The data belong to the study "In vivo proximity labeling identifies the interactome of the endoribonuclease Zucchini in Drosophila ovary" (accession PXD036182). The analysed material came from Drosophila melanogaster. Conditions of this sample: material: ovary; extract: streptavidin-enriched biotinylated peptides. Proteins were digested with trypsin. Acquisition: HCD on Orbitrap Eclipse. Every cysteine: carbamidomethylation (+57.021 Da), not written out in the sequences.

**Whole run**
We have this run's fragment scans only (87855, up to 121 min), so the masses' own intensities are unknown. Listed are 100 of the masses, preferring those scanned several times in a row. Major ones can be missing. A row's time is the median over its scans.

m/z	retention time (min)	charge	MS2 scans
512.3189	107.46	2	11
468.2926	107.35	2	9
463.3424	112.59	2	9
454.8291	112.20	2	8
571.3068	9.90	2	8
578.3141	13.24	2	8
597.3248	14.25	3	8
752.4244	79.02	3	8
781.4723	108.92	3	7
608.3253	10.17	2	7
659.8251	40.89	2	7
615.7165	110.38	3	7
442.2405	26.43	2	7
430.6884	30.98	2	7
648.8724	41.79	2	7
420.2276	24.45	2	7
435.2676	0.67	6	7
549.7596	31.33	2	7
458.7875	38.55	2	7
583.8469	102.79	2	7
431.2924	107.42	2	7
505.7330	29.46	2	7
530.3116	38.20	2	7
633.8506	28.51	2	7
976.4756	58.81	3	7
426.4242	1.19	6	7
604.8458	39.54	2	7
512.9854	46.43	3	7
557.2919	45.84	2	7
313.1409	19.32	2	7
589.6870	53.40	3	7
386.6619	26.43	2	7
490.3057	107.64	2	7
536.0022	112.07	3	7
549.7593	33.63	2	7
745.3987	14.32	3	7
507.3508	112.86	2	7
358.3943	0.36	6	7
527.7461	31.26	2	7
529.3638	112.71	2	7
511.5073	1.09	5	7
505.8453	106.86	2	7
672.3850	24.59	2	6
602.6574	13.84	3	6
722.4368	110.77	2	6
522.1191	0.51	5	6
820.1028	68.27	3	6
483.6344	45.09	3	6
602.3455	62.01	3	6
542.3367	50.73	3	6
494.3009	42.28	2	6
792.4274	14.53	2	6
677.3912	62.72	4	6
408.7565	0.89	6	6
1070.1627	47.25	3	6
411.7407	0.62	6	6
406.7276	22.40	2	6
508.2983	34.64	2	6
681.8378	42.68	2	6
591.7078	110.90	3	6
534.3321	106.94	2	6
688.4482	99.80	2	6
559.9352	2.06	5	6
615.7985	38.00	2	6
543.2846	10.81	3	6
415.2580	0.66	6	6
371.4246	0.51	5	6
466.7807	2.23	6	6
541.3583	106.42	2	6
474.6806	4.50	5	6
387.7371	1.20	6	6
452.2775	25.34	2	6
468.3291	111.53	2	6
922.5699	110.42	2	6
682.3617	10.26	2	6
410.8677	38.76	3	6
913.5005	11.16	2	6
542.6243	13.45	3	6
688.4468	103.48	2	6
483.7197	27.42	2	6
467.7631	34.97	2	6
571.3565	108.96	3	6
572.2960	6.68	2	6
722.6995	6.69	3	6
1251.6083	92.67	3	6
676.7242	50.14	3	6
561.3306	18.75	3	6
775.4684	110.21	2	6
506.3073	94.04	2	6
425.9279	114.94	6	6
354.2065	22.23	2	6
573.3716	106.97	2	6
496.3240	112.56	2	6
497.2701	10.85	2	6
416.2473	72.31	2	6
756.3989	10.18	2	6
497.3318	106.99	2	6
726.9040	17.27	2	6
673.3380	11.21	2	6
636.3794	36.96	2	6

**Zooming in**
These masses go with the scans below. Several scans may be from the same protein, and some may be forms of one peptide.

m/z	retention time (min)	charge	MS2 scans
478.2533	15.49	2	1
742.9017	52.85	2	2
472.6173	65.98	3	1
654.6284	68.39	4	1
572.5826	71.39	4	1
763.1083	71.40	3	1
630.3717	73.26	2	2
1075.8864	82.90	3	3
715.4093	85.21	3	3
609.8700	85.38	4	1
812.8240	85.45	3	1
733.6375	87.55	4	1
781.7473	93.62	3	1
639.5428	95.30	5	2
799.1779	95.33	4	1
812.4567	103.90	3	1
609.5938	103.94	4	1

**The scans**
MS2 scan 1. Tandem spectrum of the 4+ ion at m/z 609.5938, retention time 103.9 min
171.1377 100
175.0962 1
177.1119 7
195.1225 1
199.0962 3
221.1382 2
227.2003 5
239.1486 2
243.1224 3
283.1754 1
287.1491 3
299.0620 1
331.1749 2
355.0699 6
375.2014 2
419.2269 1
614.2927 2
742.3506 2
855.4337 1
Assignment: LKDEVNVVKTIELVLQYFER
ID confidence: 0.60
Source protein: Eukaryotic translation initiation factor 3 subunit C (eIF3c, A1ZAX1), if the peptide is right
Annotation:
171.1377 100 ?
175.0962 1 ?
177.1119 7 ?
195.1225 1 ?
199.0962 3 ?
221.1382 2 ?
227.2003 5 ?
239.1486 2 ?
243.1224 3 ?
283.1754 1 ?
287.1491 3 ?
299.0620 1 ?
331.1749 2 ?
355.0699 6 ?
375.2014 2 ?
419.2269 1 ?
614.2927 2 y4+
742.3506 2 y5+
855.4337 1 y6+

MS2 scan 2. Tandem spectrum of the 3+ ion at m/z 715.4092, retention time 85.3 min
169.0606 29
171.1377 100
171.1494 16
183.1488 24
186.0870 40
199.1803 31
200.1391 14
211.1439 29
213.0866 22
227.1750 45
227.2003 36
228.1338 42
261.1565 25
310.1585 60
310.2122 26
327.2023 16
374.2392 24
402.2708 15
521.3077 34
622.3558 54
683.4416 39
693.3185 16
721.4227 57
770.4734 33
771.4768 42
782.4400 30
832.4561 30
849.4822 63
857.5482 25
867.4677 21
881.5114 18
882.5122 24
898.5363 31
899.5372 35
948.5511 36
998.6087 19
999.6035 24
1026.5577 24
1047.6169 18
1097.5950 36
Assignment: LLVNINDPFAVVQVTFLNK
ID confidence: 0.99
Source protein: Decapping and exoribonuclease protein Rai1 (Rai1, Q9VXA8)
Annotation:
169.0606 29 ?
171.1377 100 ?
171.1494 16 ?
183.1488 24 ?
186.0870 40 ?
199.1803 31 a2+
200.1391 14 ?
211.1439 29 ?
213.0866 22 ?
227.1750 45 b2+
227.2003 36 ?
228.1338 42 ?
261.1565 25 y2+
310.1585 60 ?
310.2122 26 ?
327.2023 16 int. LVN
374.2392 24 y3+
402.2708 15 ?
521.3077 34 y4+
622.3558 54 y5+
683.4416 39 ?
693.3185 16 ?
721.4227 57 y6+
770.4734 33 ?
771.4768 42 ?
782.4400 30 b7+
832.4561 30 y7-NH3+
849.4822 63 y7+
857.5482 25 ?
867.4677 21 ?
881.5114 18 ?
882.5122 24 ?
898.5363 31 ?
899.5372 35 ?
948.5511 36 y8+
998.6087 19 ?
999.6035 24 ?
1026.5577 24 b9+
1047.6169 18 y9+
1097.5950 36 b10+

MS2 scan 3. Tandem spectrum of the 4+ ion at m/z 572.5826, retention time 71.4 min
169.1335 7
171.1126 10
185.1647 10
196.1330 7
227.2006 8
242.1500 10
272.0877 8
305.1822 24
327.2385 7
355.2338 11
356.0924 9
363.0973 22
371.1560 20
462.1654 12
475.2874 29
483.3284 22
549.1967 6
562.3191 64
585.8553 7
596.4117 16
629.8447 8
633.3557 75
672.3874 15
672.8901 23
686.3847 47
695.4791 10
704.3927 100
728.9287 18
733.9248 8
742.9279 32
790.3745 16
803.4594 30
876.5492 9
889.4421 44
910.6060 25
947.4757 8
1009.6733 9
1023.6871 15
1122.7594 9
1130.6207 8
Assignment: SDCVSKLVKIAGIIVAASGISAK
ID confidence: 0.99
Source protein: DNA replication licensing factor Mcm5 (Mcm5, Q9VGW6)
Annotation:
169.1335 7 ?
171.1126 10 int. GI
185.1647 10 ?
196.1330 7 ?
227.2006 8 ?
242.1500 10 int. IAG
272.0877 8 ?
305.1822 24 y3+
327.2385 7 ?
355.2338 11 int. IAGI
356.0924 9 ?
363.0973 22 b3+
371.1560 20 ?
462.1654 12 b4+
475.2874 29 y5+
483.3284 22 ?
549.1967 6 b5+
562.3191 64 y6+
585.8553 7 ?
596.4117 16 ?
629.8447 8 b12++
633.3557 75 y7+
672.3874 15 ?
672.8901 23 ?
686.3847 47 b13++
695.4791 10 ?
704.3927 100 y8+
728.9287 18 ?
733.9248 8 b14-H2O++
742.9279 32 b14++
790.3745 16 b7+
803.4594 30 y9+
876.5492 9 ?
889.4421 44 b8+
910.6060 25 ?
947.4757 8 ?
1009.6733 9 ?
1023.6871 15 ?
1122.7594 9 ?
1130.6207 8 b10+

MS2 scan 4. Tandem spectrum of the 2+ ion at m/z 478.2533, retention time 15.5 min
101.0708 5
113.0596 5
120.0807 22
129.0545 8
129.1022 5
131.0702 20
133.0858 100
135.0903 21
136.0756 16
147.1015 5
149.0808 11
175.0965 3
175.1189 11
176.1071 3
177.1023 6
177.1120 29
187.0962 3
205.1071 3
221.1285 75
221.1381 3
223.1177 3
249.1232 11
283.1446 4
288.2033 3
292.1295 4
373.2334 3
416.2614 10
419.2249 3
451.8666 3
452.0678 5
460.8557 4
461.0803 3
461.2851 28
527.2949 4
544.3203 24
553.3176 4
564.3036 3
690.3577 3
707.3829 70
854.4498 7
Assignment: TFYQQLR
ID confidence: 0.99
Source protein: Eukaryotic translation initiation factor 3 subunit C (eIF3c, A1ZAX1)
Annotation:
101.0708 5 imm(Q)
113.0596 5 ?
120.0807 22 imm(F)
129.0545 8 ?
129.1022 5 ?
131.0702 20 ?
133.0858 100 ?
135.0903 21 ?
136.0756 16 imm(Y)
147.1015 5 ?
149.0808 11 ?
175.0965 3 ?
175.1189 11 y1+
176.1071 3 ?
177.1023 6 ?
177.1120 29 ?
187.0962 3 ?
205.1071 3 ?
221.1285 75 a2+
221.1381 3 ?
223.1177 3 ?
249.1232 11 b2+
283.1446 4 ?
288.2033 3 y2+
292.1295 4 int. YQ
373.2334 3 ?
416.2614 10 y3+
419.2249 3 ?
451.8666 3 ?
452.0678 5 ?
460.8557 4 ?
461.0803 3 ?
461.2851 28 ?
527.2949 4 y4-NH3+
544.3203 24 y4+
553.3176 4 ?
564.3036 3 ?
690.3577 3 y5-NH3+
707.3829 70 y5+
854.4498 7 y6+

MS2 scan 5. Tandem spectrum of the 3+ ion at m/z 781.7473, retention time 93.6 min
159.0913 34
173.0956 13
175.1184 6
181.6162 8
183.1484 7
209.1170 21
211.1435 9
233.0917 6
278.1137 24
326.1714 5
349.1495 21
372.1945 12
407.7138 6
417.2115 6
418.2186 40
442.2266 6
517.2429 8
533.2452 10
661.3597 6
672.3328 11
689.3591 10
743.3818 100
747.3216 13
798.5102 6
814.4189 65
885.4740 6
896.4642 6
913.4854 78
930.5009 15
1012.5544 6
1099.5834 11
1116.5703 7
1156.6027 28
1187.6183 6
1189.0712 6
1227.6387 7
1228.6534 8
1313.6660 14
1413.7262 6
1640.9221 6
Assignment: YNALGGILGAWAGSVVAPLDWGR
ID confidence: 0.99
Source protein: AT13969p (PIG-F, Q8MTV3)
Annotation:
159.0913 34 imm(W)
173.0956 13 ?
175.1184 6 y1+
181.6162 8 ?
183.1484 7 int. PL-CO
209.1170 21 ?
211.1435 9 int. PL
233.0917 6 ?
278.1137 24 b2+
326.1714 5 int. PLD
349.1495 21 b3+
372.1945 12 y6++
407.7138 6 y7++
417.2115 6 ?
418.2186 40 y3+
442.2266 6 ?
517.2429 8 ?
533.2452 10 y4+
661.3597 6 ?
672.3328 11 b7-NH3+
689.3591 10 b7+
743.3818 100 y6+
747.3216 13 ?
798.5102 6 ?
814.4189 65 y7+
885.4740 6 ?
896.4642 6 y8-NH3+
913.4854 78 y8+
930.5009 15 b10+
1012.5544 6 y9+
1099.5834 11 y10+
1116.5703 7 b11+
1156.6027 28 y11+
1187.6183 6 b12+
1189.0712 6 ?
1227.6387 7 y12+
1228.6534 8 ?
1313.6660 14 b14-H2O+
1413.7262 6 y13+
1640.9221 6 ?

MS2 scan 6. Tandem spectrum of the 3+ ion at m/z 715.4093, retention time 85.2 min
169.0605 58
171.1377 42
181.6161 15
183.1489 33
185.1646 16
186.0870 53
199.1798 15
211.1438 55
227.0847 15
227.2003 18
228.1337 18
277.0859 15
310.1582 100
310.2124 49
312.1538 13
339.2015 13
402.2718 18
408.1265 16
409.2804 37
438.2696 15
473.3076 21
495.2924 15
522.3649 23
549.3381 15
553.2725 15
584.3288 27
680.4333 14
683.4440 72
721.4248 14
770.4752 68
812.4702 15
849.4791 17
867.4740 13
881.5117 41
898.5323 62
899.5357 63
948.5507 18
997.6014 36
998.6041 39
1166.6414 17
Same precursor as scan 2 and at about the same time. Recurring here: scan 2's y6+, y7+ and y8+.
Assignment: LLVNINDPFAVVQVTFLNK
ID confidence: 0.60
Source protein: Decapping and exoribonuclease protein Rai1 (Rai1, Q9VXA8), if the peptide is right
Annotation:
169.0605 58 ?
171.1377 42 ?
181.6161 15 ?
183.1489 33 ?
185.1646 16 ?
186.0870 53 ?
199.1798 15 a2+
211.1438 55 ?
227.0847 15 ?
227.2003 18 ?
228.1337 18 ?
277.0859 15 ?
310.1582 100 ?
310.2124 49 ?
312.1538 13 ?
339.2015 13 ?
402.2718 18 ?
408.1265 16 ?
409.2804 37 ?
438.2696 15 ?
473.3076 21 ?
495.2924 15 ?
522.3649 23 ?
549.3381 15 ?
553.2725 15 ?
584.3288 27 ?
680.4333 14 ?
683.4440 72 ?
721.4248 14 y6+
770.4752 68 ?
812.4702 15 ?
849.4791 17 y7+
867.4740 13 ?
881.5117 41 ?
898.5323 62 ?
899.5357 63 ?
948.5507 18 y8+
997.6014 36 ?
998.6041 39 ?
1166.6414 17 ?

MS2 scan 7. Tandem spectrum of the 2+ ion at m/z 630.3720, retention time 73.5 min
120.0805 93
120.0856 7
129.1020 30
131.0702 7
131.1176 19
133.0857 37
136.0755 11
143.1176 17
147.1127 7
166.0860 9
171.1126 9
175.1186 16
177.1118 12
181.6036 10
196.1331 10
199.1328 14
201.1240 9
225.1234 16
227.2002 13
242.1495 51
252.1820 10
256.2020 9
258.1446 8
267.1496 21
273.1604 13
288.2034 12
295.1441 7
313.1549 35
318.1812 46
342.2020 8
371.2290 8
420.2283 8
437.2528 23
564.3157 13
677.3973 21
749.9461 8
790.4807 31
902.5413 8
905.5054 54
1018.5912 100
Assignment: LQIDLLFELR
ID confidence: 0.99
Source protein: Eukaryotic translation initiation factor 3 subunit C (eIF3c, A1ZAX1)
Annotation:
120.0805 93 imm(F)
120.0856 7 ?
129.1020 30 ?
131.0702 7 ?
131.1176 19 ?
133.0857 37 ?
136.0755 11 ?
143.1176 17 ?
147.1127 7 ?
166.0860 9 ?
171.1126 9 ?
175.1186 16 y1+
177.1118 12 ?
181.6036 10 ?
196.1331 10 ?
199.1328 14 ?
201.1240 9 ?
225.1234 16 b2-NH3+
227.2002 13 ?
242.1495 51 b2+
252.1820 10 ?
256.2020 9 ?
258.1446 8 ?
267.1496 21 ?
273.1604 13 ?
288.2034 12 y2+
295.1441 7 ?
313.1549 35 ?
318.1812 46 ?
342.2020 8 int. IDL
371.2290 8 ?
420.2283 8 ?
437.2528 23 ?
564.3157 13 y4+
677.3973 21 y5+
749.9461 8 ?
790.4807 31 y6+
902.5413 8 ?
905.5054 54 y7+
1018.5912 100 y8+

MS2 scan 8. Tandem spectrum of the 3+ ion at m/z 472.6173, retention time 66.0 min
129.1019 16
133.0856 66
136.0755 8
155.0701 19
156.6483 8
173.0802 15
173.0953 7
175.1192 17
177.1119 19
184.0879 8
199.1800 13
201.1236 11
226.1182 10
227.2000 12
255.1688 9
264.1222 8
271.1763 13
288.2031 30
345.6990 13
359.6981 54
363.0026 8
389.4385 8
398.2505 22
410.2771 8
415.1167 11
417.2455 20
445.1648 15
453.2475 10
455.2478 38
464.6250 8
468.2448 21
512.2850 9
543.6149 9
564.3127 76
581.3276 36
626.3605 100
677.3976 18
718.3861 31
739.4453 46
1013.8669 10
Compared with scan 7, this peptide measures about 156.10 Da heavier. The peaks in common include that scan's y1+, y2+, y4+ and y5+. Shifted by that mass: that scan's b2+ to 398.2505 (b3+ here).
Assignment: RLQIDLLFELR
ID confidence: 0.99
Source protein: Eukaryotic translation initiation factor 3 subunit C (eIF3c, A1ZAX1)
Annotation:
129.1019 16 ?
133.0856 66 ?
136.0755 8 ?
155.0701 19 ?
156.6483 8 ?
173.0802 15 ?
173.0953 7 ?
175.1192 17 y1+
177.1119 19 ?
184.0879 8 ?
199.1800 13 ?
201.1236 11 ?
226.1182 10 ?
227.2000 12 ?
255.1688 9 ?
264.1222 8 ?
271.1763 13 y2-NH3+
288.2031 30 y2+
345.6990 13 ?
359.6981 54 ?
363.0026 8 ?
389.4385 8 ?
398.2505 22 b3+
410.2771 8 ?
415.1167 11 ?
417.2455 20 y3+
445.1648 15 ?
453.2475 10 ?
455.2478 38 ?
464.6250 8 ?
468.2448 21 ?
512.2850 9 ?
543.6149 9 ?
564.3127 76 y4+
581.3276 36 ?
626.3605 100 b5+
677.3976 18 y5+
718.3861 31 ?
739.4453 46 b6+
1013.8669 10 ?

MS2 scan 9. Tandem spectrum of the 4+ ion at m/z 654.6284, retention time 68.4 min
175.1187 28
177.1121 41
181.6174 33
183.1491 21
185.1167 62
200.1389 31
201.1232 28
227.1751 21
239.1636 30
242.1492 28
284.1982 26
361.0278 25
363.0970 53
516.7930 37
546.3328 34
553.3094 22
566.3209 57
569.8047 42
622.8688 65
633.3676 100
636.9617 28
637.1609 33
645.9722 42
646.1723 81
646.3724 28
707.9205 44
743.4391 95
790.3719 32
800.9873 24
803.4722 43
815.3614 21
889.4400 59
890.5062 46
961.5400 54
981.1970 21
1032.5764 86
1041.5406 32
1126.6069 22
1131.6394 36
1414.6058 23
Compared with scan 3, this peptide measures about 328.18 Da heavier. Shared peaks include that scan's b3+, b7+ and b8+. Moved by the same mass: that scan's y3+ to 633.3676 (y6+ here), y5+ to 803.4722 (y8+ here), y6+ to 890.5062 (y9+ here), y7+ to 961.5400 (y10+ here), y8+ to 1032.5764 (y11+ here).
Assignment: SDCVSKLVKIAGIIVAASGISAKATR
ID confidence: 0.99
Source protein: DNA replication licensing factor Mcm5 (Mcm5, Q9VGW6)
Annotation:
175.1187 28 y1+
177.1121 41 ?
181.6174 33 ?
183.1491 21 ?
185.1167 62 ?
200.1389 31 int. AK
201.1232 28 int. IS
227.1751 21 int. II
239.1636 30 ?
242.1492 28 int. IAG
284.1982 26 int. GII
361.0278 25 ?
363.0970 53 b3+
516.7930 37 y11++
546.3328 34 y5+
553.3094 22 ?
566.3209 57 y12++
569.8047 42 ?
622.8688 65 y13++
633.3676 100 y6+
636.9617 28 ?
637.1609 33 ?
645.9722 42 ?
646.1723 81 ?
646.3724 28 ?
707.9205 44 y15++
743.4391 95 y16++
790.3719 32 b7+
800.9873 24 ?
803.4722 43 y8+
815.3614 21 ?
889.4400 59 b8+
890.5062 46 y9+
961.5400 54 y10+
981.1970 21 ?
1032.5764 86 y11+
1041.5406 32 ?
1126.6069 22 ?
1131.6394 36 y12+
1414.6058 23 ?

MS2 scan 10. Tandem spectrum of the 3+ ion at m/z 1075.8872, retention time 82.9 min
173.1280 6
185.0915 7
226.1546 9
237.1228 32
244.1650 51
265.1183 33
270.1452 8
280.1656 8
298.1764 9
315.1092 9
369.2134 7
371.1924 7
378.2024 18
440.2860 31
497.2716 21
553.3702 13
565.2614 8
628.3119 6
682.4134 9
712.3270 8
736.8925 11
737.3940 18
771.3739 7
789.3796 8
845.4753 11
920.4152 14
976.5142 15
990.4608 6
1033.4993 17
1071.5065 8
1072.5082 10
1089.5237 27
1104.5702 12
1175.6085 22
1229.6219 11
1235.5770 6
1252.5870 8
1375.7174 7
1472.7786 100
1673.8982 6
Assignment: TYLFTYSNVYTSISIPSLAQMYELPVPK
ID confidence: 0.99
Source protein: Eukaryotic translation initiation factor 3 subunit C (eIF3c, A1ZAX1)
Annotation:
173.1280 6 ?
185.0915 7 int. PS
226.1546 9 y2-H2O+
237.1228 32 a2+
244.1650 51 y2+
265.1183 33 b2+
270.1452 8 ?
280.1656 8 int. SIP-H2O
298.1764 9 int. SIP
315.1092 9 ?
369.2134 7 int. PSLA
371.1924 7 ?
378.2024 18 b3+
440.2860 31 y4+
497.2716 21 int. PSLAQ
553.3702 13 y5+
565.2614 8 ?
628.3119 6 int. PSLAQM
682.4134 9 y6+
712.3270 8 ?
736.8925 11 y13++
737.3940 18 y13++ isotope
771.3739 7 b6-H2O+
789.3796 8 b6+
845.4753 11 y7+
920.4152 14 ?
976.5142 15 y8+
990.4608 6 b8+
1033.4993 17 ?
1071.5065 8 b9-H2O+
1072.5082 10 b9-H2O+ isotope
1089.5237 27 b9+
1104.5702 12 y9+
1175.6085 22 y10+
1229.6219 11 ?
1235.5770 6 ?
1252.5870 8 b10+
1375.7174 7 y12+
1472.7786 100 y13+
1673.8982 6 ?

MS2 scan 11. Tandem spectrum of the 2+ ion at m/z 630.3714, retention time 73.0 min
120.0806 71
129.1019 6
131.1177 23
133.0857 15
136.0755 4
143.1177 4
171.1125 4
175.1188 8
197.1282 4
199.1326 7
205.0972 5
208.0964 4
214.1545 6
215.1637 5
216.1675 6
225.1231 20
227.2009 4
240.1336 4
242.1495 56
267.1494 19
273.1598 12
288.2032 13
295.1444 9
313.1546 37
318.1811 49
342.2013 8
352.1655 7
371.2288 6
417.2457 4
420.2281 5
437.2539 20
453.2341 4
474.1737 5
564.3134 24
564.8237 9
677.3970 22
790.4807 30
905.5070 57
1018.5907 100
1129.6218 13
Same precursor as scan 7. Recurring here: that scan's b2+, y1+, y2+, y4+, y5+, y6+, y7+ and y8+.
Assignment: LQIDLLFELR
ID confidence: 0.99
Source protein: Eukaryotic translation initiation factor 3 subunit C (eIF3c, A1ZAX1)
Annotation:
120.0806 71 imm(F)
129.1019 6 ?
131.1177 23 ?
133.0857 15 ?
136.0755 4 ?
143.1177 4 ?
171.1125 4 ?
175.1188 8 y1+
197.1282 4 ?
199.1326 7 ?
205.0972 5 ?
208.0964 4 ?
214.1545 6 a2+
215.1637 5 ?
216.1675 6 ?
225.1231 20 b2-NH3+
227.2009 4 ?
240.1336 4 ?
242.1495 56 b2+
267.1494 19 ?
273.1598 12 ?
288.2032 13 y2+
295.1444 9 ?
313.1546 37 ?
318.1811 49 ?
342.2013 8 int. IDL
352.1655 7 ?
371.2288 6 ?
417.2457 4 y3+
420.2281 5 ?
437.2539 20 ?
453.2341 4 b4-NH3+
474.1737 5 ?
564.3134 24 y4+
564.8237 9 y9-H2O++
677.3970 22 y5+
790.4807 30 y6+
905.5070 57 y7+
1018.5907 100 y8+
1129.6218 13 y9-NH3+

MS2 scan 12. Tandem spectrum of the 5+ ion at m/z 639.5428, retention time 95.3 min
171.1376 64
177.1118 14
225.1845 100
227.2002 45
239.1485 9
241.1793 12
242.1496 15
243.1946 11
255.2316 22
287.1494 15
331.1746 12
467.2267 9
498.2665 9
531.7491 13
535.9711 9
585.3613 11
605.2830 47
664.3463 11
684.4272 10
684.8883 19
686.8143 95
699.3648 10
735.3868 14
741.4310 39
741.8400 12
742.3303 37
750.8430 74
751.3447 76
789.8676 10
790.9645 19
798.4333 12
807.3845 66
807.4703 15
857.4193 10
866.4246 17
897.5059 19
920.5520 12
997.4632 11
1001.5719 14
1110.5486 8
Assignment: LKDEVNVVKTIELVLQYFERSGTNNER
ID confidence: 0.90
Source protein: Eukaryotic translation initiation factor 3 subunit C (eIF3c, A1ZAX1)
Annotation:
171.1376 64 ?
177.1118 14 ?
225.1845 100 ?
227.2002 45 ?
239.1485 9 ?
241.1793 12 ?
242.1496 15 int. LQ
243.1946 11 ?
255.2316 22 ?
287.1494 15 ?
331.1746 12 ?
467.2267 9 y8++
498.2665 9 ?
531.7491 13 y9++
535.9711 9 ?
585.3613 11 ?
605.2830 47 y10++
664.3463 11 ?
684.4272 10 ?
684.8883 19 b12++
686.8143 95 y11++
699.3648 10 b6+
735.3868 14 ?
741.4310 39 b13++
741.8400 12 y12-H2O++
742.3303 37 y12-NH3++
750.8430 74 y12++
751.3447 76 y12++ isotope
789.8676 10 ?
790.9645 19 b14++
798.4333 12 b7+
807.3845 66 y13++
807.4703 15 ?
857.4193 10 ?
866.4246 17 ?
897.5059 19 b8+
920.5520 12 ?
997.4632 11 ?
1001.5719 14 ?
1110.5486 8 ?
Probably co-isolated: KPTGNPLVLMMAWLM(+15.99)AK, 3+, precursor 639.68. Ions: b5+ 498.2665, y5+ 664.3463, y6+ 735.3868, b8+ 807.4703, y7+ 866.4246, b9+ 920.5520, y8+ 997.4632, y9+ 1110.5486

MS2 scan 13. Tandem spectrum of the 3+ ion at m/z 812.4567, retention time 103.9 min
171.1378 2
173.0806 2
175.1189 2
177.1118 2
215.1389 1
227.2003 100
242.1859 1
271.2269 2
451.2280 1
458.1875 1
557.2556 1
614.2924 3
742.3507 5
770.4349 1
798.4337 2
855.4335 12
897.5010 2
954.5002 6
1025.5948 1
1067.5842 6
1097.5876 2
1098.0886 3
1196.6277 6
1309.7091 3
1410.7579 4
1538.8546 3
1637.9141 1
Assignment: LKDEVNVVKTIELVLQYFER
ID confidence: 0.99
Source protein: Eukaryotic translation initiation factor 3 subunit C (eIF3c, A1ZAX1)
Annotation:
171.1378 2 ?
173.0806 2 ?
175.1189 2 y1+
177.1118 2 ?
215.1389 1 ?
227.2003 100 ?
242.1859 1 b2+
271.2269 2 ?
451.2280 1 y3+
458.1875 1 int. DEVN
557.2556 1 ?
614.2924 3 y4+
742.3507 5 y5+
770.4349 1 a7+
798.4337 2 b7+
855.4335 12 y6+
897.5010 2 b8+
954.5002 6 y7+
1025.5948 1 b9+
1067.5842 6 y8+
1097.5876 2 y18++
1098.0886 3 y18++ isotope
1196.6277 6 y9+
1309.7091 3 y10+
1410.7579 4 y11+
1538.8546 3 y12+
1637.9141 1 y13+

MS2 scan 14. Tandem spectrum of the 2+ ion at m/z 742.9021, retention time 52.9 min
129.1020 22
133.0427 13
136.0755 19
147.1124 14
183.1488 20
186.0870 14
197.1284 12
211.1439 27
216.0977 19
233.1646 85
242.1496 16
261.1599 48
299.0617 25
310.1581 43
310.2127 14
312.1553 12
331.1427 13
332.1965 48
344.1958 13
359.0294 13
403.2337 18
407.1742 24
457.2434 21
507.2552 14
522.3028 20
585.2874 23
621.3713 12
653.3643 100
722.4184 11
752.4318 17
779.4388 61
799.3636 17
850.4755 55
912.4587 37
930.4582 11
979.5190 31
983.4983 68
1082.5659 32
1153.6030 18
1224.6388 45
Assignment: no confident match

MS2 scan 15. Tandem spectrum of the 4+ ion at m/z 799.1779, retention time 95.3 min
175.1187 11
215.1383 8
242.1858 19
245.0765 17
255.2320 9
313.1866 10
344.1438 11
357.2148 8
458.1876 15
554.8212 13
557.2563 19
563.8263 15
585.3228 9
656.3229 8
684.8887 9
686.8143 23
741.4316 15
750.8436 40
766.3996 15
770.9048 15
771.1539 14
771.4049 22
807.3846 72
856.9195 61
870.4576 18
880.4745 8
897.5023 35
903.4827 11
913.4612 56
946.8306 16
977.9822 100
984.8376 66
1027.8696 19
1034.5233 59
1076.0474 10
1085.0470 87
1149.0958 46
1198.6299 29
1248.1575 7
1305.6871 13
The same neutral mass as scan 12, at another charge and at about the same time. Recurring here: that scan's b8+, b12++, b13++, y11++, y12++ and y13++.
Assignment: LKDEVNVVKTIELVLQYFERSGTNNER
ID confidence: 0.99
Source protein: Eukaryotic translation initiation factor 3 subunit C (eIF3c, A1ZAX1)
Annotation:
175.1187 11 y1+
215.1383 8 int. TI
242.1858 19 b2+
245.0765 17 int. DE
255.2320 9 ?
313.1866 10 int. VNV
344.1438 11 int. DEV
357.2148 8 b3+
458.1876 15 int. DEVN
554.8212 13 b10-H2O++
557.2563 19 ?
563.8263 15 b10++
585.3228 9 b5+
656.3229 8 ?
684.8887 9 b12++
686.8143 23 y11++
741.4316 15 b13++
750.8436 40 y12++
766.3996 15 y19+++
770.9048 15 y26++++
771.1539 14 y26++++ isotope
771.4049 22 y26++++ 2nd isotope
807.3846 72 y13++
856.9195 61 y14++
870.4576 18 y22+++
880.4745 8 b8-NH3+
897.5023 35 b8+
903.4827 11 y23+++
913.4612 56 y15++
946.8306 16 ?
977.9822 100 y16++
984.8376 66 y25+++
1027.8696 19 ?
1034.5233 59 y17++
1076.0474 10 y18-H2O++
1085.0470 87 y18++
1149.0958 46 y19++
1198.6299 29 y20++
1248.1575 7 y21++
1305.6871 13 ?

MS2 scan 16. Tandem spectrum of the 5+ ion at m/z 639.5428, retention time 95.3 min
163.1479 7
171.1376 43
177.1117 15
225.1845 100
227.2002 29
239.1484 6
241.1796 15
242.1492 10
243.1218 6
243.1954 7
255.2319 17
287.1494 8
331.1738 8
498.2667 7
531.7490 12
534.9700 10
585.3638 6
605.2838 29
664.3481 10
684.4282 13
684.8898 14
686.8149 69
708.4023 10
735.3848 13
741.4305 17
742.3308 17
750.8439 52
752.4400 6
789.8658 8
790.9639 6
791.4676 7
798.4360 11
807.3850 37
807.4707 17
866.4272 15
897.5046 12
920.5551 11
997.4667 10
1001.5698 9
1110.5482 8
Same precursor as scan 12 and at about the same time. The peaks in common include scan 12's b12++, b13++, b14++, y9++, y10++, y11++, y12++ and y13++.
Assignment: LKDEVNVVKTIELVLQYFERSGTNNER
ID confidence: 0.90
Source protein: Eukaryotic translation initiation factor 3 subunit C (eIF3c, A1ZAX1)
Annotation:
163.1479 7 ?
171.1376 43 ?
177.1117 15 ?
225.1845 100 ?
227.2002 29 ?
239.1484 6 ?
241.1796 15 ?
242.1492 10 ?
243.1218 6 ?
243.1954 7 ?
255.2319 17 ?
287.1494 8 ?
331.1738 8 ?
498.2667 7 ?
531.7490 12 y9++
534.9700 10 ?
585.3638 6 ?
605.2838 29 y10++
664.3481 10 ?
684.4282 13 ?
684.8898 14 b12++
686.8149 69 y11++
708.4023 10 ?
735.3848 13 ?
741.4305 17 b13++
742.3308 17 y12-NH3++
750.8439 52 y12++
752.4400 6 ?
789.8658 8 ?
790.9639 6 b14++
791.4676 7 b14++ isotope
798.4360 11 b7+
807.3850 37 y13++
807.4707 17 ?
866.4272 15 ?
897.5046 12 b8+
920.5551 11 ?
997.4667 10 ?
1001.5698 9 ?
1110.5482 8 ?
Probably co-isolated: KPTGNPLVLMMAWLM(+15.99)AK, 3+, precursor 639.68. Ions: b5+ 498.2667, y5+ 664.3481, b7+ 708.4023, y6+ 735.3848, b8+ 807.4707, y7+ 866.4272, b9+ 920.5551, y8+ 997.4667, y9+ 1110.5482

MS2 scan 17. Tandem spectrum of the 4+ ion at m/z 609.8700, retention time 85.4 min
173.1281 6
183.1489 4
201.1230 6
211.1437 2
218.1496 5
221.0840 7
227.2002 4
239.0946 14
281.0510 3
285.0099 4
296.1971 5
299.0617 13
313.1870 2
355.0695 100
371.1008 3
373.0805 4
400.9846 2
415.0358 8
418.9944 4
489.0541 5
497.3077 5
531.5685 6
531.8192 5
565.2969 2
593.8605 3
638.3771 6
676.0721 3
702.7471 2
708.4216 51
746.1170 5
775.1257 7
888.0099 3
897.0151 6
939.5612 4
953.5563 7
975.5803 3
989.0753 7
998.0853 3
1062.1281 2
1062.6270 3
Assignment: LSIPITVRQLEAVIRISESLAK
ID confidence: 0.90
Source protein: DNA replication licensing factor Mcm5 (Mcm5, Q9VGW6)
Annotation:
173.1281 6 a2+
183.1489 4 ?
201.1230 6 b2+
211.1437 2 ?
218.1496 5 y2+
221.0840 7 ?
227.2002 4 ?
239.0946 14 ?
281.0510 3 ?
285.0099 4 ?
296.1971 5 b3-H2O+
299.0617 13 ?
313.1870 2 ?
355.0695 100 ?
371.1008 3 ?
373.0805 4 ?
400.9846 2 ?
415.0358 8 ?
418.9944 4 ?
489.0541 5 ?
497.3077 5 ?
531.5685 6 y19++++
531.8192 5 y19++++ isotope
565.2969 2 ?
593.8605 3 y11++
638.3771 6 y17+++
676.0721 3 y18+++
702.7471 2 b19+++
708.4216 51 y19+++
746.1170 5 y20+++
775.1257 7 y21+++
888.0099 3 ?
897.0151 6 ?
939.5612 4 ?
953.5563 7 ?
975.5803 3 ?
989.0753 7 ?
998.0853 3 ?
1062.1281 2 y19++
1062.6270 3 y19++ isotope

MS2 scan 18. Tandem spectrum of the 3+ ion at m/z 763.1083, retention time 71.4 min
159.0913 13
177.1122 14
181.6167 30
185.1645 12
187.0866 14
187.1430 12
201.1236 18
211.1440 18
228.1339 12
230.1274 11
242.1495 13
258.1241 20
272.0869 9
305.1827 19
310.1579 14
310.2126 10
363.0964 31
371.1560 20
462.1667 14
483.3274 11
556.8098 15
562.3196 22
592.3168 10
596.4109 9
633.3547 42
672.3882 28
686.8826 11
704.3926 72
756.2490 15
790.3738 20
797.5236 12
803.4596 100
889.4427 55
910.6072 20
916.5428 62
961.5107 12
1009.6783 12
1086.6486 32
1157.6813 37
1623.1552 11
Same neutral mass as scan 3, in a different charge state and at about the same time. Recurring here: that scan's b4+, b7+, b8+, y3+, y6+, y7+, y8+ and y9+.
Assignment: SDCVSKLVKIAGIIVAASGISAK
ID confidence: 0.99
Source protein: DNA replication licensing factor Mcm5 (Mcm5, Q9VGW6)
Annotation:
159.0913 13 ?
177.1122 14 ?
181.6167 30 ?
185.1645 12 ?
187.0866 14 ?
187.1430 12 ?
201.1236 18 y2-NH3+
211.1440 18 ?
228.1339 12 ?
230.1274 11 ?
242.1495 13 int. IAG
258.1241 20 ?
272.0869 9 ?
305.1827 19 y3+
310.1579 14 ?
310.2126 10 ?
363.0964 31 b3+
371.1560 20 ?
462.1667 14 b4+
483.3274 11 ?
556.8098 15 b10-H2O++
562.3196 22 y6+
592.3168 10 ?
596.4109 9 ?
633.3547 42 y7+
672.3882 28 ?
686.8826 11 ?
704.3926 72 y8+
756.2490 15 ?
790.3738 20 b7+
797.5236 12 ?
803.4596 100 y9+
889.4427 55 b8+
910.6072 20 ?
916.5428 62 y10+
961.5107 12 ?
1009.6783 12 ?
1086.6486 32 y12+
1157.6813 37 y13+
1623.1552 11 ?

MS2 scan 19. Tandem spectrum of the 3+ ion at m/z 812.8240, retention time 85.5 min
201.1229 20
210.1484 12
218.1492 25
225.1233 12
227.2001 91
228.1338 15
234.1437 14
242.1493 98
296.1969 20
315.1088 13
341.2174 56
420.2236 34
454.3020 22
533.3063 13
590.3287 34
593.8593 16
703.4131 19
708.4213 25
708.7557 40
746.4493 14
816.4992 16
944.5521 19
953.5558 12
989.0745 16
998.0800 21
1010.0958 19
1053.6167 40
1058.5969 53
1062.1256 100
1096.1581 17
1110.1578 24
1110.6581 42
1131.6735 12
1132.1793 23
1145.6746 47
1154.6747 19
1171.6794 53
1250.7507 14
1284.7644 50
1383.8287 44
The same neutral mass as scan 17, in a different charge state and at about the same time. Shared peaks include scan 17's b2+, y2+, y11++, y19++ and y19+++.
Assignment: LSIPITVRQLEAVIRISESLAK
ID confidence: 0.90
Source protein: DNA replication licensing factor Mcm5 (Mcm5, Q9VGW6)
Annotation:
201.1229 20 b2+
210.1484 12 ?
218.1492 25 y2+
225.1233 12 ?
227.2001 91 ?
228.1338 15 ?
234.1437 14 ?
242.1493 98 ?
296.1969 20 b3-H2O+
315.1088 13 ?
341.2174 56 ?
420.2236 34 ?
454.3020 22 ?
533.3063 13 ?
590.3287 34 ?
593.8593 16 y11++
703.4131 19 ?
708.4213 25 y19+++
708.7557 40 y19+++ isotope
746.4493 14 ?
816.4992 16 ?
944.5521 19 ?
953.5558 12 ?
989.0745 16 ?
998.0800 21 ?
1010.0958 19 b18++
1053.6167 40 b19++
1058.5969 53 ?
1062.1256 100 y19++
1096.1581 17 ?
1110.1578 24 b20++
1110.6581 42 b20++ isotope
1131.6735 12 ?
1132.1793 23 ?
1145.6746 47 b21++
1154.6747 19 ?
1171.6794 53 ?
1250.7507 14 b11+
1284.7644 50 ?
1383.8287 44 ?

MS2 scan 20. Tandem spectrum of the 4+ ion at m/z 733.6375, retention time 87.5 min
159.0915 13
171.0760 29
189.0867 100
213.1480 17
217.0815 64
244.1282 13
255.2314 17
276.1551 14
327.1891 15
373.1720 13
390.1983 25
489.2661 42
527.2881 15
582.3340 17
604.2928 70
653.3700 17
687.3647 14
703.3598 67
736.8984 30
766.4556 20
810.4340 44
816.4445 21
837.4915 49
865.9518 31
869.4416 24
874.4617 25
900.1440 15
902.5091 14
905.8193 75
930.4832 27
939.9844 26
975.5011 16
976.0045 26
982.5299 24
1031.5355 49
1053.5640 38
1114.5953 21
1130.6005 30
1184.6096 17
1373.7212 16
Assignment: SEPSRLQALAMQFVDKVTNLVDVNEK
ID confidence: 0.99
Source protein: Eukaryotic translation initiation factor 3 subunit C (eIF3c, A1ZAX1)
Annotation:
159.0915 13 ?
171.0760 29 ?
189.0867 100 a2+
213.1480 17 ?
217.0815 64 b2+
244.1282 13 int. DK
255.2314 17 ?
276.1551 14 y2+
327.1891 15 ?
373.1720 13 y3-NH3+
390.1983 25 y3+
489.2661 42 y4+
527.2881 15 b10++
582.3340 17 int. PSRLQ
604.2928 70 y5+
653.3700 17 int. PSRLQA
687.3647 14 y12++
703.3598 67 y6+
736.8984 30 y13++
766.4556 20 ?
810.4340 44 y14++
816.4445 21 y7+
837.4915 49 ?
865.9518 31 y15-NH3++
869.4416 24 b8+
874.4617 25 y15++
900.1440 15 ?
902.5091 14 ?
905.8193 75 y24+++
930.4832 27 y8+
939.9844 26 y16++
975.5011 16 y17++
976.0045 26 y17++ isotope
982.5299 24 b9+
1031.5355 49 y9+
1053.5640 38 b10+
1114.5953 21 ?
1130.6005 30 y10+
1184.6096 17 b11+
1373.7212 16 y12+

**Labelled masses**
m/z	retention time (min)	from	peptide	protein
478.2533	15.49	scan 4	TFYQQLR	eIF3c
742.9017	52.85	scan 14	unassigned	-
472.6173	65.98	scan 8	RLQIDLLFELR	eIF3c
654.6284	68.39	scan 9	SDCVSKLVKIAGIIVAASGISAKATR	Mcm5
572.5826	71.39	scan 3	SDCVSKLVKIAGIIVAASGISAK	Mcm5
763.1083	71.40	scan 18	SDCVSKLVKIAGIIVAASGISAK	Mcm5
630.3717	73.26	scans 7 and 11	LQIDLLFELR	eIF3c
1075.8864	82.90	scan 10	TYLFTYSNVYTSISIPSLAQMYELPVPK	eIF3c
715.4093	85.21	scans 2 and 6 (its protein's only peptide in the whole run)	LLVNINDPFAVVQVTFLNK	Rai1 (rests on one peptide)
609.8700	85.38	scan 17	LSIPITVRQLEAVIRISESLAK	Mcm5
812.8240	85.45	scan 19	LSIPITVRQLEAVIRISESLAK	Mcm5
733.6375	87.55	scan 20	SEPSRLQALAMQFVDKVTNLVDVNEK	eIF3c
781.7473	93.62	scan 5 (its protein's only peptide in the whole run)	YNALGGILGAWAGSVVAPLDWGR	PIG-F (rests on one peptide)
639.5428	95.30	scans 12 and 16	LKDEVNVVKTIELVLQYFERSGTNNER	eIF3c
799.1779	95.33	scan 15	LKDEVNVVKTIELVLQYFERSGTNNER	eIF3c
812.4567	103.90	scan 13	LKDEVNVVKTIELVLQYFER	eIF3c
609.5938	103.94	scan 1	LKDEVNVVKTIELVLQYFER (uncertain)	eIF3c, if the peptide is right

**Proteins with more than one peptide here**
- Scans 3, 9, 17, 18 and 19: 3 peptides of DNA replication licensing factor Mcm5 (Mcm5, Q9VGW6). These scans cover residues 137-162 and 603-624 of its 733 residues.
- Scans 4, 7, 8, 10, 11, 12, 13, 15, 16 and 20: 7 peptides of Eukaryotic translation initiation factor 3 subunit C (eIF3c, A1ZAX1). These scans cover residues 327-337, 450-476, 679-685, 756-783 and 813-838 of its 910 residues. Scan 1 may belong here too.